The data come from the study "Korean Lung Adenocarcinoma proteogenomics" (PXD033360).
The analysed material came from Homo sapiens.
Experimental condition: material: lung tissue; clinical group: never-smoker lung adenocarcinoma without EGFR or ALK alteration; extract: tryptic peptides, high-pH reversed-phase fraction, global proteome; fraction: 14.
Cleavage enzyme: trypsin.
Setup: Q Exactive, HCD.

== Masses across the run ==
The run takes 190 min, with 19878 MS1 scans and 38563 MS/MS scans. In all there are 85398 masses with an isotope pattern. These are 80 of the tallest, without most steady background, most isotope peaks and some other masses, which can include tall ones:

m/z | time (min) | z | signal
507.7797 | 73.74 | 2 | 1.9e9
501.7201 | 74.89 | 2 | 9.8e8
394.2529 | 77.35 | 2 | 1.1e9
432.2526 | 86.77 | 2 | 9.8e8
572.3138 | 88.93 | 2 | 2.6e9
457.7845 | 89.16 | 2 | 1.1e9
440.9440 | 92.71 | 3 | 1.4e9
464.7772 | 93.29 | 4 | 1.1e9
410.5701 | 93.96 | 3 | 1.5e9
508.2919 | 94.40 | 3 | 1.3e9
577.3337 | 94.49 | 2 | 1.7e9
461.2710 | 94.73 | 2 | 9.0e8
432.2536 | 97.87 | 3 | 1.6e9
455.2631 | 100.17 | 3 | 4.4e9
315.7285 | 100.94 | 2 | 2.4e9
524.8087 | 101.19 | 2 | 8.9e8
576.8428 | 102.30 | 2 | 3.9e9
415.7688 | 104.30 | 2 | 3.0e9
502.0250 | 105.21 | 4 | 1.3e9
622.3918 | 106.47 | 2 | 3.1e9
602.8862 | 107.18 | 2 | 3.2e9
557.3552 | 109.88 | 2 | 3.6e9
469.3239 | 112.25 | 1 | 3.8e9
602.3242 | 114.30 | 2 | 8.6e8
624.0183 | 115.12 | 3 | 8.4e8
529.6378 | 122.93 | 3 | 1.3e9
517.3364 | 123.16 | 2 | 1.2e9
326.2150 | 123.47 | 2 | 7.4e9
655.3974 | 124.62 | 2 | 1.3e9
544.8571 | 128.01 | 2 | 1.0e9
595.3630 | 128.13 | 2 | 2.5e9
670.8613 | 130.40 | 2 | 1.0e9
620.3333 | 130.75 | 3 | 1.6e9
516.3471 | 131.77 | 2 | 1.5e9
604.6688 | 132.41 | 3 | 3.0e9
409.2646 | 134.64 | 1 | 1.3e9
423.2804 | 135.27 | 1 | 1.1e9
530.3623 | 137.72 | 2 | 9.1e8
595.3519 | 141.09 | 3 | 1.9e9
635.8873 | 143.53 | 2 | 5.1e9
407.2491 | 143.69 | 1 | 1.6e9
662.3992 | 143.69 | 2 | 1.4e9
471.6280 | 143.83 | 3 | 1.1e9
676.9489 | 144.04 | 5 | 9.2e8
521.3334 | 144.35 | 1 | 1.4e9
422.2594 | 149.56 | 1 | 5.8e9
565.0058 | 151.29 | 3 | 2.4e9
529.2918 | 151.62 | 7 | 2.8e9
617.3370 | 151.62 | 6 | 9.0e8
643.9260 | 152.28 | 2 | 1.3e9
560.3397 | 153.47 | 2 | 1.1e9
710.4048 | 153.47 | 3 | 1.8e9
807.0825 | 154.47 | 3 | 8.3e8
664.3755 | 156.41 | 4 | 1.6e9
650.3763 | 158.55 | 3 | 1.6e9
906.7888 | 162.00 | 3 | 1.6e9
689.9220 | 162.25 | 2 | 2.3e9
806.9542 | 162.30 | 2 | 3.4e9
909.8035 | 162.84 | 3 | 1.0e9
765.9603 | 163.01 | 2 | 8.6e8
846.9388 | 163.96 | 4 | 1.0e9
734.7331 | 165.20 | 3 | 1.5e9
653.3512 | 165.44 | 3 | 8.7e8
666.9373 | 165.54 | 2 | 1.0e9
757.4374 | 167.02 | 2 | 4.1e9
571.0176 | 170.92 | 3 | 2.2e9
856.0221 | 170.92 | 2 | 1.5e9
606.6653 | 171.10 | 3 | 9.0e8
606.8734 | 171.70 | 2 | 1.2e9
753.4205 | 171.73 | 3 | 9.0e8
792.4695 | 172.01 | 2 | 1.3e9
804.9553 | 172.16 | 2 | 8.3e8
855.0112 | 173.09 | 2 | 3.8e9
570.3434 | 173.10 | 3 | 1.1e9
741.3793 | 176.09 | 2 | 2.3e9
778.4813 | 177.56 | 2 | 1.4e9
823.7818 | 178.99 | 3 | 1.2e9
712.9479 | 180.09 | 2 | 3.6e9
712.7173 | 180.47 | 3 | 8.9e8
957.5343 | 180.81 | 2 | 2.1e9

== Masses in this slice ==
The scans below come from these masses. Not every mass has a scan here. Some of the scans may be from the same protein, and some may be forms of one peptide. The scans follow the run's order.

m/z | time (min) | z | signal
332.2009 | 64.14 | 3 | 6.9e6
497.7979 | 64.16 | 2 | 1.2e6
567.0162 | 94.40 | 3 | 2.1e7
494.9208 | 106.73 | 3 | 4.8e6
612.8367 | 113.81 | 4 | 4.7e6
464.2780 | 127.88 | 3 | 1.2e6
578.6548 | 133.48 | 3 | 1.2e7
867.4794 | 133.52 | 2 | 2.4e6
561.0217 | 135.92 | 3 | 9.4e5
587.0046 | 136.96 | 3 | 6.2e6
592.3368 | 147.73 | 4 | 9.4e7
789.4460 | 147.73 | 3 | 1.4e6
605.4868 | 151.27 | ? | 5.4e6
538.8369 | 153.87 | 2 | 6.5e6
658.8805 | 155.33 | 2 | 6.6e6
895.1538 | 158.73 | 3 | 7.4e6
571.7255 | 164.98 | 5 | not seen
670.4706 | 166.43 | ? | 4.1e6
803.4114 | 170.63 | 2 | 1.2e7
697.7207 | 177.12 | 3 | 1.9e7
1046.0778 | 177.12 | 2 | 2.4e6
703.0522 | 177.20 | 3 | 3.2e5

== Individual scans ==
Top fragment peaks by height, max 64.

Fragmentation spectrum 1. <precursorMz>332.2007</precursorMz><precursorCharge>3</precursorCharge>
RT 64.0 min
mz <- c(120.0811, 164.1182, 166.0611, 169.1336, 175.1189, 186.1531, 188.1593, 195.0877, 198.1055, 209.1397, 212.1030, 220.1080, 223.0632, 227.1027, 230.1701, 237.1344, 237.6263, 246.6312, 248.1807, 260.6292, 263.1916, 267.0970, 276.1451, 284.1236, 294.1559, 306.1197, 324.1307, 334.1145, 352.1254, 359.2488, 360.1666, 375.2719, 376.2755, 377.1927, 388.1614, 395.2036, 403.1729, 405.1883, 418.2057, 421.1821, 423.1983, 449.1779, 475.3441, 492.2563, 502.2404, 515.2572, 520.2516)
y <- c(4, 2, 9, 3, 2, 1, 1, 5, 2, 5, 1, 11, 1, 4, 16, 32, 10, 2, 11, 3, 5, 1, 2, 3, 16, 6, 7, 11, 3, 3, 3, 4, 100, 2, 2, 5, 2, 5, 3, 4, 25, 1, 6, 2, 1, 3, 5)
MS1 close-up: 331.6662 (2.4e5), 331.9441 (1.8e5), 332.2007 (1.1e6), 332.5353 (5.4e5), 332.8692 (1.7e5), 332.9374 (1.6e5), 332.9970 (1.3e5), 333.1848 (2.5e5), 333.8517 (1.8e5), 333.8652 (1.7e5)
Call: VHGEPVK(+229.16) (0.95)
Protein: SUN domain-containing protein 1 (SUN1, O94901)
Peak labels: y(1) (376.2755) | b(2) (237.1344) | b(4) (423.1983) | intact tag (230.1701) | b(3) (294.1559) | internal HGE (324.1307) | y(2) (475.3441) | internal HGE-18 (306.1197) | a(2) (209.1397) | b(4)-18 (405.1883) | a(4) (395.2036) | internal HG (195.0877) | b(5) (520.2516) | internal HGEP (421.1821) | internal EP (227.1027) | y(1)-17 (359.2488) | internal GEP (284.1236) | b(5)^2+ (260.6292) | b(3)-18 (276.1451) | a(5) (492.2563) | b(5)-18 (502.2404) | b(4)^2+ (212.1030)

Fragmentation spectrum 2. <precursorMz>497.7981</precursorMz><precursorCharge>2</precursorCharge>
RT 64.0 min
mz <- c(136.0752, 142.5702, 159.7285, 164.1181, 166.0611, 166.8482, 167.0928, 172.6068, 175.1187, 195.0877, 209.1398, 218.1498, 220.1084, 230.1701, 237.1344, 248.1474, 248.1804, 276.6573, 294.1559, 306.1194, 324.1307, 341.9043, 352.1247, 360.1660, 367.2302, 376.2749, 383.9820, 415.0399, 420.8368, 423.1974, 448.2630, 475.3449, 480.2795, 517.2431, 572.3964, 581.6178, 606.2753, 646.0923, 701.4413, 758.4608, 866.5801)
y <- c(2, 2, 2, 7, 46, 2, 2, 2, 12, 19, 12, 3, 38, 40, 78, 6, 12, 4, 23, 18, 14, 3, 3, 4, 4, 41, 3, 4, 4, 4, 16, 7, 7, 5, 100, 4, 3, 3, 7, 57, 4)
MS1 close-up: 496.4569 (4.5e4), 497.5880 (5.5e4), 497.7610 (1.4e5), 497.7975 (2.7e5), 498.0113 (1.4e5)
Same neutral mass as scan 1, in a different charge state and at about the same time. Recurring here: scan 1's b(2), b(3), b(4), y(1) and y(2).
Call: VHGEPVK(+229.16) (0.99)
Protein: SUN domain-containing protein 1 (SUN1, O94901)
Peak labels: y(3) (572.3964) | b(2) (237.1344) | y(5) (758.4608) | y(1) (376.2749) | intact tag (230.1701) | b(3) (294.1559) | internal HG (195.0877) | internal HGE-18 (306.1194) | y(6)^2+ (448.2630) | internal HGE (324.1307) | a(2) (209.1398) | y(2) (475.3449) | y(4) (701.4413) | b(4) (423.1974) | internal HG-28 (167.0928)

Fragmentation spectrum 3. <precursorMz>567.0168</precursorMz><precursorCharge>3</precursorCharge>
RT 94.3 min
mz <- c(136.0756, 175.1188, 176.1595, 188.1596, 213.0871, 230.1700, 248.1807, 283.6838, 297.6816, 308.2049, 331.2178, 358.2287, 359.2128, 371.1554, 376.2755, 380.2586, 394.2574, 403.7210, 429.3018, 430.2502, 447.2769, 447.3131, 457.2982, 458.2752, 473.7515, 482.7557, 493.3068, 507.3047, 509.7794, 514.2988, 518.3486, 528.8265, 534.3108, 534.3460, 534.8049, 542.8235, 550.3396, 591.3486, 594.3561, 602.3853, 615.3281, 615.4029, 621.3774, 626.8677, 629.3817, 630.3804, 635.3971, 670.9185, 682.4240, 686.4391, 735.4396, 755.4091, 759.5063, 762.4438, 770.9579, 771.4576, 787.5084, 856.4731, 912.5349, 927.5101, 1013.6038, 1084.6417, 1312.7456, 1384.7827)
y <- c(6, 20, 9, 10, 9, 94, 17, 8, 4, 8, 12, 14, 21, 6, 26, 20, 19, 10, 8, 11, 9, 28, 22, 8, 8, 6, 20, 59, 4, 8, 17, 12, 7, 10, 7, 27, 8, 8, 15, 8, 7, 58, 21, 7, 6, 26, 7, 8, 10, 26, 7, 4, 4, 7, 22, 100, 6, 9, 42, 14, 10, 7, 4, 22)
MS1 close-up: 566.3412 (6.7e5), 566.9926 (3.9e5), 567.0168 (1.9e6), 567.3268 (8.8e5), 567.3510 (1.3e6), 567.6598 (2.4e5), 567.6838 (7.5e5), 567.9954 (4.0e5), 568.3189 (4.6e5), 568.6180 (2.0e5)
Call: (+229.16)-EAK(+229.16)PEAPAAK(+229.16) (0.99)
Protein: Breast carcinoma-amplified sequence 1 (BCAS1, O75363)
Peak labels: intact tag (230.1700) | b(5)^2+ (507.3047) | y(4) (615.4029) | y(7) (912.5349) | y(2) (447.3131) | b(6)^2+ (542.8235) | y(1) (376.2755) | y(5) (686.4391) | b(1) (359.2128) | b(3)^2+ (394.2574) | y(3) (518.3486) | a(1) (331.2178) | b(2) (430.2502) | b(5) (1013.6038) | y(2)-18 (429.3018) | y(9)^2+ (670.9185) | y(4)^2+ (308.2049) | b(7)^2+ (591.3486) | b(8)^2+ (626.8677) | b(6)-17^2+ (534.3108) | y(8)^2+ (635.3971) | b(6) (1084.6417) | b(3) (787.5084) | a(3) (759.5063)

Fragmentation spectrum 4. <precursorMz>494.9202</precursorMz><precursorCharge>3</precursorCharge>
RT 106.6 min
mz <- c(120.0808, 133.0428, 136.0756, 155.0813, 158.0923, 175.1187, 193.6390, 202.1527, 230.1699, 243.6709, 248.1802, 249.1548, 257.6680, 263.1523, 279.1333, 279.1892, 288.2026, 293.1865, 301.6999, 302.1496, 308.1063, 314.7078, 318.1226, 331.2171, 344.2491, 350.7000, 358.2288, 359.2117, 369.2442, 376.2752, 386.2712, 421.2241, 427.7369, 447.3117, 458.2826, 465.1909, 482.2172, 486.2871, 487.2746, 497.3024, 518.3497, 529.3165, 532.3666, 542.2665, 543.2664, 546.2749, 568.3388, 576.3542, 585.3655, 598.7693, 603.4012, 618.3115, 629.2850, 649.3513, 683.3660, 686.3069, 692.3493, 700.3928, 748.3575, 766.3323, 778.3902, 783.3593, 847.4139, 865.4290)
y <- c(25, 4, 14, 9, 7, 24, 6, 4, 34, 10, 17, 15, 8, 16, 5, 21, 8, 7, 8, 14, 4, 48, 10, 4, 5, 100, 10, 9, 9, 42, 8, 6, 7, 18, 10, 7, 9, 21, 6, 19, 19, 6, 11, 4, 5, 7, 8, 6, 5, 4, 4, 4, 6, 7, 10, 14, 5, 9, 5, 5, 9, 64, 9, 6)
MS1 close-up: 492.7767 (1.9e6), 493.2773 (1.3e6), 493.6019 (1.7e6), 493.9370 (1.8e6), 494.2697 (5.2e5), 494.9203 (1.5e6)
Call: (+229.16)-RQADPGFFC(+57.02)R (0.99)
Protein: Phosphomevalonate kinase (PMVK, Q15126)
Peak labels: b(4)^2+ (350.7000) | y(6) (783.3593) | intact tag (230.1699) | Imm-F (120.0808) | y(1) (175.1187) | b(2)-17 (497.3024) | b(2)-17^2+ (249.1548) | internal PGF (302.1496) | y(5) (686.3069) | y(2)-17 (318.1226) | b(4)-17 (683.3660) | internal PG (155.0813) | b(4) (700.3928) | y(3) (482.2172) | b(1) (386.2712) | b(2)^2+ (257.6680) | b(3)-17 (568.3388) | y(1)-17 (158.0923) | b(6)^2+ (427.7369) | y(3)-17 (465.1909) | b(3)^2+ (293.1865) | b(1)^2+ (193.6390) | y(4) (629.2850) | y(6)-17 (766.3323) | b(3) (585.3655) | internal FC(+57.02) (308.1063) | Imm-C(cam) (133.0428)

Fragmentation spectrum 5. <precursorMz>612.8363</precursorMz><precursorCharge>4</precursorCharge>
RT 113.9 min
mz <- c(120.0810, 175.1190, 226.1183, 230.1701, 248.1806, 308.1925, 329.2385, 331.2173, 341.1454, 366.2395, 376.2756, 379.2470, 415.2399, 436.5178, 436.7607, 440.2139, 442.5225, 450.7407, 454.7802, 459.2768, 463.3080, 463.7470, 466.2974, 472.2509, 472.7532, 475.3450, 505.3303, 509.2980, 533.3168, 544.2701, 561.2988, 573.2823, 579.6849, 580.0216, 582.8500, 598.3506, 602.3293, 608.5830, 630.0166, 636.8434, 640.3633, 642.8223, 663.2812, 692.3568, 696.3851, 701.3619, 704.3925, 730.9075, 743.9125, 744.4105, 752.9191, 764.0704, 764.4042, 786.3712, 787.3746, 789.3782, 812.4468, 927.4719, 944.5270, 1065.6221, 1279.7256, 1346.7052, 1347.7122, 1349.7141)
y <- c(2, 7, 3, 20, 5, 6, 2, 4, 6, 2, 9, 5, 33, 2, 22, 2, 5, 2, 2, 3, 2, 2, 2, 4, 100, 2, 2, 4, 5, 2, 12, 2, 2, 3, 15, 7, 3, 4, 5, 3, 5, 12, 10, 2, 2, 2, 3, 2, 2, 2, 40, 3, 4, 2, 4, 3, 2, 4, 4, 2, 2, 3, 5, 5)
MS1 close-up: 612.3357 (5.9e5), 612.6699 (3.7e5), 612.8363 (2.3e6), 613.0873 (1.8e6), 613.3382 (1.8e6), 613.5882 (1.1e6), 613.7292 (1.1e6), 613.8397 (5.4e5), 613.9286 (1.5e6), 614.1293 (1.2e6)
Call: (+229.16)-TQRVDDPQDVFK(+229.16)PTTSR (0.99)
Protein: SUN domain-containing protein 1 (SUN1, O94901)
Peak labels: b(6)^2+ (472.7532) | y(11)^2+ (752.9191) | b(5)^2+ (415.2399) | intact tag (230.1701) | y(8)^2+ (582.8500) | b(9)^2+ (642.8223) | y(5) (561.2988) | b(3)-17 (598.3506) | y(1) (175.1190) | b(3)^2+ (308.1925) | internal DPQ (341.1454) | y(9)^2+ (640.3633) | y(7)^2+ (533.3168) | b(12)^3+ (630.0166) | b(6)-17 (927.4719) | p-17^4+ (608.5830) | b(12)^2+ (944.5270) | b(1) (331.2173) | internal PQ (226.1183) | y(10)^2+ (704.3925) | b(2) (459.2768) | internal PQDV (440.2139) | y(11)-17^2+ (744.4105) | b(10)^2+ (692.3568) | y(5)-17 (544.2701) | y(9) (1279.7256) | b(5)-17 (812.4468) | internal FK(+229.16) (505.3303) | y(7) (1065.6221) | b(6)-18^2+ (463.7470) | Imm-F (120.0810) | y(11)-18^2+ (743.9125)

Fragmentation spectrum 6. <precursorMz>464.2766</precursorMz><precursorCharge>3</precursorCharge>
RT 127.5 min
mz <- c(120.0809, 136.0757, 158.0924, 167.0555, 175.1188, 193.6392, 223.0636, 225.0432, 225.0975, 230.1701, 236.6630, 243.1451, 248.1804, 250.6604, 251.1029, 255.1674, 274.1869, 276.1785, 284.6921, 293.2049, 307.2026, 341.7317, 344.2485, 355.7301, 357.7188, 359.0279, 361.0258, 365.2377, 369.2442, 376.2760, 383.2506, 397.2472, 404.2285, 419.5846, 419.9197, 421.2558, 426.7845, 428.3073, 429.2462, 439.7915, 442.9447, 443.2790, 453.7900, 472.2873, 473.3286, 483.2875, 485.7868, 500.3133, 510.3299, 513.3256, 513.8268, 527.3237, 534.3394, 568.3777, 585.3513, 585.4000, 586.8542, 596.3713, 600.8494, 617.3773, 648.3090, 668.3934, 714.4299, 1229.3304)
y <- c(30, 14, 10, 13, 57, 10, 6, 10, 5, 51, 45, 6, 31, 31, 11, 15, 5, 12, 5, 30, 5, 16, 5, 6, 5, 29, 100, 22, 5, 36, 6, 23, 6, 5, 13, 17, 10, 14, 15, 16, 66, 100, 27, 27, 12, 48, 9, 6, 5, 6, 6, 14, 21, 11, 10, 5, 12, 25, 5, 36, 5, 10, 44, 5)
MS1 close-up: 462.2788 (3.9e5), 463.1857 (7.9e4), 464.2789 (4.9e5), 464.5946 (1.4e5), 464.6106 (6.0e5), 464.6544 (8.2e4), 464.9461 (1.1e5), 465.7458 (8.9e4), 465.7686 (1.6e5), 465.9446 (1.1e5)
Call: (+229.16)-RNIPM(+15.99)LFVR (0.99)
Protein: U6 snRNA-associated Sm-like protein LSm3 (LSM3, P62310)
Peak labels: p-64^3+ iso1 (443.2790) | p-64^3+ (442.9447) | y(1) (175.1188) | intact tag (230.1701) | b(2)-17 (483.2875) | y(6)-64 (714.4299) | y(5)-64 (617.3773) | b(2)^2+ (250.6604) | Imm-F (120.0809) | b(3)-17 (596.3713) | y(4) (534.3394) | y(3) (421.2558) | b(5)^2+ (429.2462) | y(1)-17 (158.0924) | b(1)^2+ (193.6392) | b(6)^2+ (485.7868) | b(2) (500.3133) | y(3)-17 (404.2285) | b(4)^2+ (355.7301) | b(3)^2+ (307.2026) | a(3) (585.4000) | y(2) (274.1869)

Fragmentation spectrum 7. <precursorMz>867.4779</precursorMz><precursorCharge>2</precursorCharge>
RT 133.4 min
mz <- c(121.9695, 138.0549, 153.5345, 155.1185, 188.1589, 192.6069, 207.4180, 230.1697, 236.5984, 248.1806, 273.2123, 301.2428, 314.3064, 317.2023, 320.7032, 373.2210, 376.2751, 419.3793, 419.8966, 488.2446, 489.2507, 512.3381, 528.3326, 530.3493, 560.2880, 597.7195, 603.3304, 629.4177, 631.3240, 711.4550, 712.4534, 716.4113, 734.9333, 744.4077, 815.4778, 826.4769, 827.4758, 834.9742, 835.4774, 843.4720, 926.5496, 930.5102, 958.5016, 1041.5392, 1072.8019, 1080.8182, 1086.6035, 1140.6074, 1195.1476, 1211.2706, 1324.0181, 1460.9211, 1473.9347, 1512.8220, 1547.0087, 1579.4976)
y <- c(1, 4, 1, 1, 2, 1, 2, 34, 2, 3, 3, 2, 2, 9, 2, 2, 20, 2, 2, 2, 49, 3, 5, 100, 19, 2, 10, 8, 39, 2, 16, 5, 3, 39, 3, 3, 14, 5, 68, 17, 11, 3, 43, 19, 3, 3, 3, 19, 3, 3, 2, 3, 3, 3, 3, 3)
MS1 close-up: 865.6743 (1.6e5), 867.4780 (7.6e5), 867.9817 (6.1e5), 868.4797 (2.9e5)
Call: (+229.16)-SGDAAIVDM(+15.99)VPGK(+229.16) (0.99)
Protein: Elongation factor 1-alpha 1 (EEF1A1, P68104) (or a close relative)
Peak labels: y(3) (530.3493) | p-64^2+ (835.4774) | b(3) (489.2507) | b(8) (958.5016) | b(6) (744.4077) | b(5) (631.3240) | intact tag (230.1697) | y(1) (376.2751) | b(4) (560.2880) | b(9)-64 (1041.5392) | b(10)-64 (1140.6074) | b(7) (843.4720) | y(5)-64 (712.4534) | y(6)-64 (827.4758) | y(7)-64 (926.5496) | a(5) (603.3304) | b(1) (317.2023) | y(4) (629.4177) | a(6) (716.4113) | a(7) (815.4778) | a(8) (930.5102) | y(3)-18 (512.3381) | y(8)-17 (1086.6035)

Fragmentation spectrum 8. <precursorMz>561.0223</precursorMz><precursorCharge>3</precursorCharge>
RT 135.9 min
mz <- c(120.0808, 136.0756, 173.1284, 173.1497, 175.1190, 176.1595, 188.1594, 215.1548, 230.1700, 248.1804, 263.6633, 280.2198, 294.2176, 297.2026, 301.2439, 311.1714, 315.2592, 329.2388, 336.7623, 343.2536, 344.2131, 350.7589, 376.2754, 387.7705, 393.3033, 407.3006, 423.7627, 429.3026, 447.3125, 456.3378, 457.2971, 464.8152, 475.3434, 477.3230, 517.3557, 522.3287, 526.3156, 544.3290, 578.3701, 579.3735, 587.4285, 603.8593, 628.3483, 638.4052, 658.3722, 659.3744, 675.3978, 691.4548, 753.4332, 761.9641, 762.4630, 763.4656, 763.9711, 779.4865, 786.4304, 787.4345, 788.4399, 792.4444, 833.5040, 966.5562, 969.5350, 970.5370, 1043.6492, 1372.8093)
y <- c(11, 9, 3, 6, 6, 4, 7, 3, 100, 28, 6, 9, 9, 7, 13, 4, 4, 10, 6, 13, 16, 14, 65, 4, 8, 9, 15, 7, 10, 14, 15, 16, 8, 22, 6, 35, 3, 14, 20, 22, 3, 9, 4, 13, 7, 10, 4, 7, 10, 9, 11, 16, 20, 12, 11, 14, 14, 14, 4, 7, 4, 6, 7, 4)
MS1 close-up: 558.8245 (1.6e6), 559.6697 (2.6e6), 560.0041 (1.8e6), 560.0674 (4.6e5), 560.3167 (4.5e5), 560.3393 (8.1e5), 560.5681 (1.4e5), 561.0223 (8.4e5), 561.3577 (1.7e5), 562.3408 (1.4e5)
Call: (+229.16)-K(+229.16)LIN(+0.98)DYVK(+229.16) (0.99)
Protein: Alpha-1-antichymotrypsin (SERPINA3, P01011)
Peak labels: intact tag (230.1700) | y(1) (376.2754) | b(5)^2+ (522.3287) | b(4)^2+ (464.8152) | b(2)^2+ (350.7589) | y(3) (638.4052) | y(4) (753.4332) | b(1)^2+ (294.2176) | Imm-Y (136.0756) | b(3)^2+ (407.3006) | b(6)^2+ (603.8593) | y(2) (475.3434) | b(5) (1043.6492) | b(1) (587.4285)

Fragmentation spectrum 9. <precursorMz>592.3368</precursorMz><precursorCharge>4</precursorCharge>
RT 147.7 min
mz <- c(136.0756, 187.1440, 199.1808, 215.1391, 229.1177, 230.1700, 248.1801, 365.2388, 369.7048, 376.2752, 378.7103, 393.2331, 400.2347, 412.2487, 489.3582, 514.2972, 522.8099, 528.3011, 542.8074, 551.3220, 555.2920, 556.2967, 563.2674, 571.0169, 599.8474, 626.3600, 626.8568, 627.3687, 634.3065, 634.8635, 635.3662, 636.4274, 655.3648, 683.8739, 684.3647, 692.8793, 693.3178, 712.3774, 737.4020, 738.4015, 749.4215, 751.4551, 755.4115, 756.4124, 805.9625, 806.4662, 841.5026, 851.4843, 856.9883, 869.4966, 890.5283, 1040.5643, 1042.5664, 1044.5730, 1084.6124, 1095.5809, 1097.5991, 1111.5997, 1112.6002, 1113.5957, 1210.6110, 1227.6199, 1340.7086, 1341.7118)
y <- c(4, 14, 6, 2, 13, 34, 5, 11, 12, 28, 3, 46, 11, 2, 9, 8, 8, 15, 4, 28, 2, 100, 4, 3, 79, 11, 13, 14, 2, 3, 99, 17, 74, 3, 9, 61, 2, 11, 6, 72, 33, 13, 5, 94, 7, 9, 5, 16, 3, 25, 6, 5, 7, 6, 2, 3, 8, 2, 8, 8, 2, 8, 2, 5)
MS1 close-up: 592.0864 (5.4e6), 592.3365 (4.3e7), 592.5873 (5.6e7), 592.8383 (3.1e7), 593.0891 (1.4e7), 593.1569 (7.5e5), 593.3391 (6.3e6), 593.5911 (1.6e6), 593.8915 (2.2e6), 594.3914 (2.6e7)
Call: (+229.16)-YYVTIIDAPGHRDFIK(+229.16) (0.99)
Protein: Elongation factor 1-alpha 1 (EEF1A1, P68104) (or a close relative)
Peak labels: b(2) (556.2967) | y(9)^2+ (635.3662) | b(4) (756.4124) | y(8)^2+ (599.8474) | b(3) (655.3648) | b(4)-18 (738.4015) | y(10)^2+ (692.8793) | b(1) (393.2331) | intact tag (230.1700) | y(11)^2+ (749.4215) | y(7)^2+ (551.3220) | y(1) (376.2752) | b(5) (869.4966) | y(3) (636.4274) | b(5)-18 (851.4843) | a(2) (528.3011) | a(3) (627.3687) | internal TI-28 (187.1440) | internal ID (229.1177) | y(4) (751.4551) | y(9)-17^2+ (626.8568) | y(9)-18^2+ (626.3600) | y(8)^3+ (400.2347) | a(1) (365.2388) | y(12)^2+ iso1 (806.4662) | y(2) (489.3582) | y(10)-17^2+ (684.3647) | y(6)-17^2+ (514.2972) | y(6)^2+ (522.8099) | b(7) (1097.5991) | y(12)^2+ (805.9625) | y(5)-17 (890.5283) | a(5) (841.5026) | Imm-Y (136.0756) | y(7)-17^2+ (542.8074) | internal PGHRD (563.2674) | y(10)-18^2+ (683.8739) | internal TI (215.1391) | y(7)-17 (1084.6124)

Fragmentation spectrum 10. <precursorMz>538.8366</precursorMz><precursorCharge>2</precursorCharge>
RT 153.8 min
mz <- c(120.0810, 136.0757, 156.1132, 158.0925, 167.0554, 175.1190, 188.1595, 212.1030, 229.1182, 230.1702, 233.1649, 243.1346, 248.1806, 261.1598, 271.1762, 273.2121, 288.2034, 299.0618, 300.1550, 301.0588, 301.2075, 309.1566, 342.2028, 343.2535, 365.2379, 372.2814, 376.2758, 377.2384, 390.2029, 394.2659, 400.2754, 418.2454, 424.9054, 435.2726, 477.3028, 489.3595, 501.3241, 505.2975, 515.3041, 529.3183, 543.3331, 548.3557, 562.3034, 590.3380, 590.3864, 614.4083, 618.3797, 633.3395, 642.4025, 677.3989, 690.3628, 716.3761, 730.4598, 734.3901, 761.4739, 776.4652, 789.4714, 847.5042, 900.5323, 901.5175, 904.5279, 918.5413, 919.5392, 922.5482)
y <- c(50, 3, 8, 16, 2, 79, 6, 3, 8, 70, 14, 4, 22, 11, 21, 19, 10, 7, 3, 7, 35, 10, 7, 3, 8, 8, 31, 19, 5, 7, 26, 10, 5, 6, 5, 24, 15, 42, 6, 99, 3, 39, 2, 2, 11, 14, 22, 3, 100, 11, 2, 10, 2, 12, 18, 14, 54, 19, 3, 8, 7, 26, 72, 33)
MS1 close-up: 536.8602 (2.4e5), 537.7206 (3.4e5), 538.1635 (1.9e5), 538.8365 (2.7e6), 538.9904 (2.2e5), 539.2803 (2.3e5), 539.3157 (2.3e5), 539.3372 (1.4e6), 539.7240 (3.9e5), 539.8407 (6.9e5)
Call: (+229.16)-AVELFIR (0.99)
Protein: Conserved oligomeric Golgi complex subunit 5 (COG5, Q9UP83) (or a close relative)
Peak labels: b(4) (642.4025) | b(3) (529.3183) | y(1) (175.1190) | intact tag (230.1702) | b(5) (789.4714) | Imm-F (120.0810) | y(4) (548.3557) | b(1) (301.2075) | b(2) (400.2754) | y(2)-17 (271.1762) | a(1) (273.2121) | a(5) (761.4739) | y(1)-17 (158.0925) | a(3) (501.3241) | y(6) (776.4652) | internal LF-28 (233.1649) | a(4) (614.4083) | internal LF (261.1598) | y(5) (677.3989) | y(3)-17 (418.2454) | y(2) (288.2034) | a(2) (372.2814) | internal VE (229.1182) | internal VEL (342.2028) | y(3) (435.2726) | internal ELF (390.2029) | internal EL (243.1346)

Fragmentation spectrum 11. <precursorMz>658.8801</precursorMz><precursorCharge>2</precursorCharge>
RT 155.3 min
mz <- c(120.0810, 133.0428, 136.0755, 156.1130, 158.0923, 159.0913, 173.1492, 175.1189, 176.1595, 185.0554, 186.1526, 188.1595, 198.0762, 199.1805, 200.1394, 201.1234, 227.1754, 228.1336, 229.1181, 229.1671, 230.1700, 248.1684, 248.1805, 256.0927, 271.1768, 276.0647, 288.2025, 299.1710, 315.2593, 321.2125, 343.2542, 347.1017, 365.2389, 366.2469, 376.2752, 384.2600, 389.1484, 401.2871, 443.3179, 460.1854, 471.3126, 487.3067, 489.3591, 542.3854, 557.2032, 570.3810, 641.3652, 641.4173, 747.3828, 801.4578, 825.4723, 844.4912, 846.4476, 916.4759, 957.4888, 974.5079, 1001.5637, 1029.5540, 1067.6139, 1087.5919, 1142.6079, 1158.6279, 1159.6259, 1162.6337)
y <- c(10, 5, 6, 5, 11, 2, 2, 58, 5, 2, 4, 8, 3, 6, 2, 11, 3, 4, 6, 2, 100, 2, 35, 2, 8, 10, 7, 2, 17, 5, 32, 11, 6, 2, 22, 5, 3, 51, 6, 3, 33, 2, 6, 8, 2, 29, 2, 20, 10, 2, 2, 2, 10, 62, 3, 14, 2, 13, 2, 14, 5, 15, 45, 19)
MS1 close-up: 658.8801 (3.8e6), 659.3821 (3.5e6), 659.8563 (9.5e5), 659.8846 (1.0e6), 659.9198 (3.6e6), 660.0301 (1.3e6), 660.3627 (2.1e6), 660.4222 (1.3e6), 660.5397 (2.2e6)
Call: (+229.16)-LQVAC(+57.02)DLLR (0.99)
Protein: Conserved oligomeric Golgi complex subunit 5 (COG5, Q9UP83)
Peak labels: intact tag (230.1700) | b(6) (916.4759) | y(1) (175.1189) | y(3) (401.2871) | b(2) (471.3126) | b(1) (343.2542) | b(3) (570.3810) | b(4) (641.4173) | a(1) (315.2593) | y(8) (974.5079) | b(7) (1029.5540) | y(1)-17 (158.0923) | internal DL-28 (201.1234) | internal AC(+57.02)D (347.1017) | internal C(+57.02)D (276.0647) | y(7) (846.4476) | y(6) (747.3828) | a(3) (542.3854) | y(2)-17 (271.1768) | y(2) (288.2025) | internal LL-28 (199.1805) | a(2) (443.3179) | internal DL (229.1181) | y(3)-17 (384.2600) | Imm-C(cam) (133.0428) | internal QV (228.1336) | internal AC(+57.02)DL (460.1854) | internal C(+57.02)DL (389.1484) | y(8)-17 (957.4888) | internal LL (227.1754) | a(7) (1001.5637) | internal QVA (299.1710) | internal QV-28 (200.1394)

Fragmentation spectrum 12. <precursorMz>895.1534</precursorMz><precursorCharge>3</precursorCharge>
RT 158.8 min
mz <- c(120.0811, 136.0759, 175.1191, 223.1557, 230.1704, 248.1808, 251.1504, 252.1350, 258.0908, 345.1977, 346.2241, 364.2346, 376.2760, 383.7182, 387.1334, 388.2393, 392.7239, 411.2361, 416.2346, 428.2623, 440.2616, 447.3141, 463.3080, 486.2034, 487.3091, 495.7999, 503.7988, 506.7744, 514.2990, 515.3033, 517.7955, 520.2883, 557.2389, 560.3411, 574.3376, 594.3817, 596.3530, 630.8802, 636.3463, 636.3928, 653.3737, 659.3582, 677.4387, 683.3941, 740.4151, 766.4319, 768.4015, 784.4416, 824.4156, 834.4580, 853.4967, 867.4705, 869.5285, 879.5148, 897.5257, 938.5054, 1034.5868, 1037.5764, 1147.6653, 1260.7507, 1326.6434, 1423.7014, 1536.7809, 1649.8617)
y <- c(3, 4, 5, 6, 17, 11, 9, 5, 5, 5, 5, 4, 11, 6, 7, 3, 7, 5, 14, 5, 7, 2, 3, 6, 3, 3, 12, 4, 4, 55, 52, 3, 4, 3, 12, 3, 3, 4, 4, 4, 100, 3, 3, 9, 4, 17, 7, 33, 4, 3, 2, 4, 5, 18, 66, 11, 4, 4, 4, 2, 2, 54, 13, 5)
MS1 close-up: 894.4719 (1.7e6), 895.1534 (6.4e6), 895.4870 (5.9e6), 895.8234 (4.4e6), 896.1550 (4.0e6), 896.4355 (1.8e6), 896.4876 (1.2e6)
Call: (+229.16)-DAVPATLHLLPC(+57.02)EVAVDGPAPVGR (0.99)
Protein: Ribonuclease H2 subunit C (RNASEH2C, Q8TDP1)
Peak labels: y(7) (653.3737) | b(7) (897.5257) | b(3) (515.3033) | y(14) (1423.7014) | b(8)^2+ (517.7955) | b(6) (784.4416) | b(7)-18 (879.5148) | intact tag (230.1704) | b(6)-18 (766.4319) | b(2) (416.2346) | y(15) (1536.7809) | b(9)^2+ (574.3376) | y(10) (938.5054) | internal LH (251.1504) | b(5) (683.3941) | internal PC(+57.02)E (387.1334) | y(8) (768.4015) | internal LH-28 (223.1557) | internal PC(+57.02)EV (486.2034) | y(4)-17 (411.2361) | y(1) (175.1191) | b(1) (345.1977) | a(7) (869.5285) | internal PC(+57.02) (258.0908) | y(4) (428.2623) | y(16) (1649.8617) | y(7)-17 (636.3463) | b(10)^2+ (630.8802) | y(11) (1037.5764) | b(9) (1147.6653) | internal LHL (364.2346) | b(8) (1034.5868) | internal PC(+57.02)EVA (557.2389) | y(9) (867.4705) | a(3) (487.3091) | a(2) (388.2393) | y(6) (596.3530) | internal PATLH (520.2883) | b(10) (1260.7507) | y(13) (1326.6434)

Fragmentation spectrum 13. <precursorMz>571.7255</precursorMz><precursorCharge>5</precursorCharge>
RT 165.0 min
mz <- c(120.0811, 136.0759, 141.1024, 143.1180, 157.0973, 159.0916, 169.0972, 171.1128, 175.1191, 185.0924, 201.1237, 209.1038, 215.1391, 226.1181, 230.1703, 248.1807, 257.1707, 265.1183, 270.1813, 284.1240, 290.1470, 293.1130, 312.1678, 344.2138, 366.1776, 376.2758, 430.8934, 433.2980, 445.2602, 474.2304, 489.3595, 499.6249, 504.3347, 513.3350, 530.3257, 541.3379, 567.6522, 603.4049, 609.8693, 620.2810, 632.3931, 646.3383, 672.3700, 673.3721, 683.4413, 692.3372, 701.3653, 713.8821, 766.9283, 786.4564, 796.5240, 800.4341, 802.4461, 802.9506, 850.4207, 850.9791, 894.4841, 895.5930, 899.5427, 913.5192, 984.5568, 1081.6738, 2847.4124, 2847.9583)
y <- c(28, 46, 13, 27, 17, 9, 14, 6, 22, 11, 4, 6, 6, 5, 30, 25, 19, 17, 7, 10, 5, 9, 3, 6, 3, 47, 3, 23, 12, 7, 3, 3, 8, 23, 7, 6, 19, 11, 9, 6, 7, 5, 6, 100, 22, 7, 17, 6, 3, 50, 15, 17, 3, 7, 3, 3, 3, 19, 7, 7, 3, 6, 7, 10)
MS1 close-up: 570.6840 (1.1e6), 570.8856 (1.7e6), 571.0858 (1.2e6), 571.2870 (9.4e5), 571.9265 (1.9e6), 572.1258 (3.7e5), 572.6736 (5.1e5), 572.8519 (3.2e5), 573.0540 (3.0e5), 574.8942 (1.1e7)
Call: (+229.16)-NTLDLIAPSPADAQHWVLGLHK(+229.16) (0.99)
Protein: Isoform 2 of 1-phosphatidylinositol 4,5-bisphosphate phosphodiesterase delta-1 (PLCD1, P51178-2) (or a close relative)
Peak labels: b(4) (673.3721) | b(5) (786.4564) | y(1) (376.2758) | intact tag (230.1703) | internal LG-28 (143.1180) | y(2) (513.3350) | y(4) (683.4413) | y(6) (895.5930) | y(2)^2+ (257.1707) | y(13)^3+ (567.6522) | internal PS-28 (157.0973) | y(5) (796.5240) | internal AP (169.0972) | internal AP-28 (141.1024) | b(2) (445.2602) | internal PS (185.0924) | internal PAD (284.1240) | Imm-W (159.0916) | y(8)^2+ (609.8693) | internal VLG (270.1813) | b(6) (899.5427) | internal LG (171.1128) | y(7)^2+ (541.3379) | internal PADAQH (620.2810) | internal TL (215.1391) | b(1) (344.2138) | y(7) (1081.6738) | y(13)^2+ (850.9791) | y(12)^2+ (802.4461) | y(11)^2+ (766.9283) | y(14)^2+ (894.4841)

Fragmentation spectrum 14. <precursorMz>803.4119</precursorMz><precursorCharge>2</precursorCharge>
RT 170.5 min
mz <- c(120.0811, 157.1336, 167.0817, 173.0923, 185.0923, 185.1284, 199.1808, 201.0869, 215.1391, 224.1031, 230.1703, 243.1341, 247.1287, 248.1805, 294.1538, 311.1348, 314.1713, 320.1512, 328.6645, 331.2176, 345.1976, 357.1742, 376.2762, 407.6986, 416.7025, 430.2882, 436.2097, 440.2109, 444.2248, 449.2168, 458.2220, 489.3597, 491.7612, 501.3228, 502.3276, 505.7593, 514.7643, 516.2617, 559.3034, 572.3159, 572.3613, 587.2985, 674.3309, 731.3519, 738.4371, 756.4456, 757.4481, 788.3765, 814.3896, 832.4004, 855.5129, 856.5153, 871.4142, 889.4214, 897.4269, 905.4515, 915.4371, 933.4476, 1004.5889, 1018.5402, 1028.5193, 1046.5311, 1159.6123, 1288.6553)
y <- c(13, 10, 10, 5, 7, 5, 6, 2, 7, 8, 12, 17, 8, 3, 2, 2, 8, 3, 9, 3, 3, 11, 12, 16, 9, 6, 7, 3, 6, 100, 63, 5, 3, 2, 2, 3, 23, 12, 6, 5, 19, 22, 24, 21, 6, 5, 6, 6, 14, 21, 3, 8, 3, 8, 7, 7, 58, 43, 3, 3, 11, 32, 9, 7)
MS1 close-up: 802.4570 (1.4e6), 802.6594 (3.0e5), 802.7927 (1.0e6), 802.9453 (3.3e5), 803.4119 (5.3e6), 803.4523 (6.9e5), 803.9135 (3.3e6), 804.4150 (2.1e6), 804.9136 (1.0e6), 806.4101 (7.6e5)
Call: (+229.16)-DGNASGTTLLEALD (0.99)
Protein: Elongation factor 1-alpha 1 (EEF1A1, P68104) (or a close relative)
Peak labels: b(8)-18 (915.4371) | b(8) (933.4476) | b(9) (1046.5311) | b(5) (674.3309) | b(4) (587.2985) | b(7) (832.4004) | b(6) (731.3519) | b(7)-18 (814.3896) | b(3) (516.2617) | intact tag (230.1703) | b(9)-18 (1028.5193) | b(10) (1159.6123) | internal LEA (314.1713) | y(2) (247.1287) | b(11) (1288.6553) | a(8) (905.4515) | a(4) (559.3034) | a(9) (1018.5402) | b(1) (345.1976)

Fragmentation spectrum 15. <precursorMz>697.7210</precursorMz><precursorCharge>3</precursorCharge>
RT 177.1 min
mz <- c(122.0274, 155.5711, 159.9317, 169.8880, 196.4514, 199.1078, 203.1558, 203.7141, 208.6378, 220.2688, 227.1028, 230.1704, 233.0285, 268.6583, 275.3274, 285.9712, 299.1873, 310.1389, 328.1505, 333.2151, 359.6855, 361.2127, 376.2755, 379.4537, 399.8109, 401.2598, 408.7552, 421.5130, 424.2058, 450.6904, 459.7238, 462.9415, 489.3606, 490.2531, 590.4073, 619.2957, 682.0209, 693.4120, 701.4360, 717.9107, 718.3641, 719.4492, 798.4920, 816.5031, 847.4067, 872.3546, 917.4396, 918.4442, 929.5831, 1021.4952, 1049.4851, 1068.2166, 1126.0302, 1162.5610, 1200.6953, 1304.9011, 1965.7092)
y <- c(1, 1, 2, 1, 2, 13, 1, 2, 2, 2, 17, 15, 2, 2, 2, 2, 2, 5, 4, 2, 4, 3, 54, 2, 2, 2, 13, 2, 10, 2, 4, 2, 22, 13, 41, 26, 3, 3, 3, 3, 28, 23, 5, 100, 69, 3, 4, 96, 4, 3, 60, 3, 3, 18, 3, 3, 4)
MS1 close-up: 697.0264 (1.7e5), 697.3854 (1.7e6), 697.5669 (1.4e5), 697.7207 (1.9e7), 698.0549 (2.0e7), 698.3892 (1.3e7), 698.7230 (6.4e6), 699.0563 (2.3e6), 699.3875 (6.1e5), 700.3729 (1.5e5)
Call: (+229.16)-MEEVEAMLLPETLK(+229.16) (0.99)
Protein: Alpha-1-antichymotrypsin (SERPINA3, P01011)
Peak labels: y(5) (816.5031) | b(6) (918.4442) | b(5) (847.4067) | b(7) (1049.4851) | y(1) (376.2755) | y(3) (590.4073) | b(4) (718.3641) | b(3) (619.2957) | y(4) (719.4492) | y(2) (489.3606) | b(8) (1162.5610) | internal PE (227.1028) | intact tag (230.1704) | y(5)^2+ (408.7552) | b(2) (490.2531) | internal PE-28 (199.1078) | y(5)-18 (798.4920) | internal PET-18 (310.1389) | internal PET (328.1505) | y(6) (929.5831) | a(7) (1021.4952) | y(4)-18 (701.4360) | b(1) (361.2127) | a(1) (333.2151)

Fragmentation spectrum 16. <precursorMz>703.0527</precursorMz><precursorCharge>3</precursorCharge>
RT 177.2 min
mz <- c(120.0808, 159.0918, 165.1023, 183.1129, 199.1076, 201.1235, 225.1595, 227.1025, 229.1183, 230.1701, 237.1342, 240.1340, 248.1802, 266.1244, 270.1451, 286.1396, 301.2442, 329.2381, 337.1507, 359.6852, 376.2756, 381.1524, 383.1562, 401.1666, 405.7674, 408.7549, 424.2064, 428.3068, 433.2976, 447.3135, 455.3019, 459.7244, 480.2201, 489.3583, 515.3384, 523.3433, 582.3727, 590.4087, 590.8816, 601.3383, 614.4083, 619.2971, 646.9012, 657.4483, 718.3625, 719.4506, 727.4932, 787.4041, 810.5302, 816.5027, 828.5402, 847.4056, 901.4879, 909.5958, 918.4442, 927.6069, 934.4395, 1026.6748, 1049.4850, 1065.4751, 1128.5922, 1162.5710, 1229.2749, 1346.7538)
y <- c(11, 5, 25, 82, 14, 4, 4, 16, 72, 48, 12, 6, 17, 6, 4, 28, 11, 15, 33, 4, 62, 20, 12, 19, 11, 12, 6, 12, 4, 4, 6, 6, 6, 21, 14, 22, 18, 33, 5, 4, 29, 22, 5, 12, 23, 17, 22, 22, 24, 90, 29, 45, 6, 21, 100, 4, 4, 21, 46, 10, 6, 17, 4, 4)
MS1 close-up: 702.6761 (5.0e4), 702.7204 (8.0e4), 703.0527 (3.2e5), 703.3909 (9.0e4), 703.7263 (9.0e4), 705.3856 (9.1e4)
Against scan 15, this peptide measures about 16.00 Da heavier. The peaks in common include scan 15's b(5), b(6), y(1), y(2), y(3), y(4), y(5) and y(5)^2+. Shifted by that mass: scan 15's b(7) to 1065.4751.
Call: (+229.16)-MEEVEAM(+15.99)LLPETLK(+229.16) (0.99)
Protein: Alpha-1-antichymotrypsin (SERPINA3, P01011)
Peak labels: b(6) (918.4442) | y(5) (816.5027) | y(1) (376.2756) | intact tag (230.1701) | b(5) (847.4056) | y(3) (590.4087) | b(4) (718.3625) | b(3) (619.2971) | y(2) (489.3583) | y(4) (719.4506) | y(5)^2+ (408.7549) | b(7) (1065.4751)

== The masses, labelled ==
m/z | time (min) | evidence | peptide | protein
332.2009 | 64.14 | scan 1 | VHGEPVK(+229.16) | SUN1
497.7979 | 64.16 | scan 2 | VHGEPVK(+229.16) | SUN1
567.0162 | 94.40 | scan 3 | (+229.16)-EAK(+229.16)PEAPAAK(+229.16) | BCAS1
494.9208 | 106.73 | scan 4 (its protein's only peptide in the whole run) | (+229.16)-RQADPGFFC(+57.02)R | PMVK (rests on one peptide)
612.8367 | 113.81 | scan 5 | (+229.16)-TQRVDDPQDVFK(+229.16)PTTSR | SUN1
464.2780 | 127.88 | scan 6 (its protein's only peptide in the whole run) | (+229.16)-RNIPM(+15.99)LFVR | LSM3 (rests on one peptide)
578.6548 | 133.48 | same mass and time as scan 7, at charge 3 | (+229.16)-SGDAAIVDM(+15.99)VPGK(+229.16) | EEF1A1 (or a close relative)
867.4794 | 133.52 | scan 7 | (+229.16)-SGDAAIVDM(+15.99)VPGK(+229.16) | EEF1A1 (or a close relative)
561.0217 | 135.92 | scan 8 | (+229.16)-K(+229.16)LIN(+0.98)DYVK(+229.16) | SERPINA3
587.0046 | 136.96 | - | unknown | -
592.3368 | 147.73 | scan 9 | (+229.16)-YYVTIIDAPGHRDFIK(+229.16) | EEF1A1 (or a close relative)
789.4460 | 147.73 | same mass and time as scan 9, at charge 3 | (+229.16)-YYVTIIDAPGHRDFIK(+229.16) | EEF1A1 (or a close relative)
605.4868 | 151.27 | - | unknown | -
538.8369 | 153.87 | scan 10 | (+229.16)-AVELFIR | COG5 (or a close relative)
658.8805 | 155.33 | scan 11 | (+229.16)-LQVAC(+57.02)DLLR | COG5
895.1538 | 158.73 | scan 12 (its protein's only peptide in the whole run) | (+229.16)-DAVPATLHLLPC(+57.02)EVAVDGPAPVGR | RNASEH2C (rests on one peptide)
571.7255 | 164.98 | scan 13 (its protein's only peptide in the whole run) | (+229.16)-NTLDLIAPSPADAQHWVLGLHK(+229.16) | PLCD1 (or a close relative) (rests on one peptide)
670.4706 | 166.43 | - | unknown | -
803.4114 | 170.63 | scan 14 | (+229.16)-DGNASGTTLLEALD | EEF1A1 (or a close relative)
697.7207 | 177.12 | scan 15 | (+229.16)-MEEVEAMLLPETLK(+229.16) | SERPINA3
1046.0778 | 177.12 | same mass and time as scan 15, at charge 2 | (+229.16)-MEEVEAMLLPETLK(+229.16) | SERPINA3
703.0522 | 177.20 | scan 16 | (+229.16)-MEEVEAM(+15.99)LLPETLK(+229.16) | SERPINA3

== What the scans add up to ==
- Scans 1, 2 and 5: 2 peptides of SUN domain-containing protein 1 (SUN1, O94901). These scans cover residues 329-345 and 779-785 of its 785 residues.
- Scans 7, 9 and 14: 3 peptides of Elongation factor 1-alpha 1 (EEF1A1, P68104). These scans cover residues 85-100, 220-233 and 396-408 of its 462 residues. Each could also come from a close relative.
- Scans 8, 15 and 16: 2 peptides of Alpha-1-antichymotrypsin (SERPINA3, P01011). These scans cover residues 178-185 and 284-297 of its 423 residues.
- Scans 10 and 11: 2 peptides of Conserved oligomeric Golgi complex subunit 5 (COG5, Q9UP83). These scans cover residues 169-177 and 700-706 of its 860 residues. 1 of the peptides could also come from a close relative.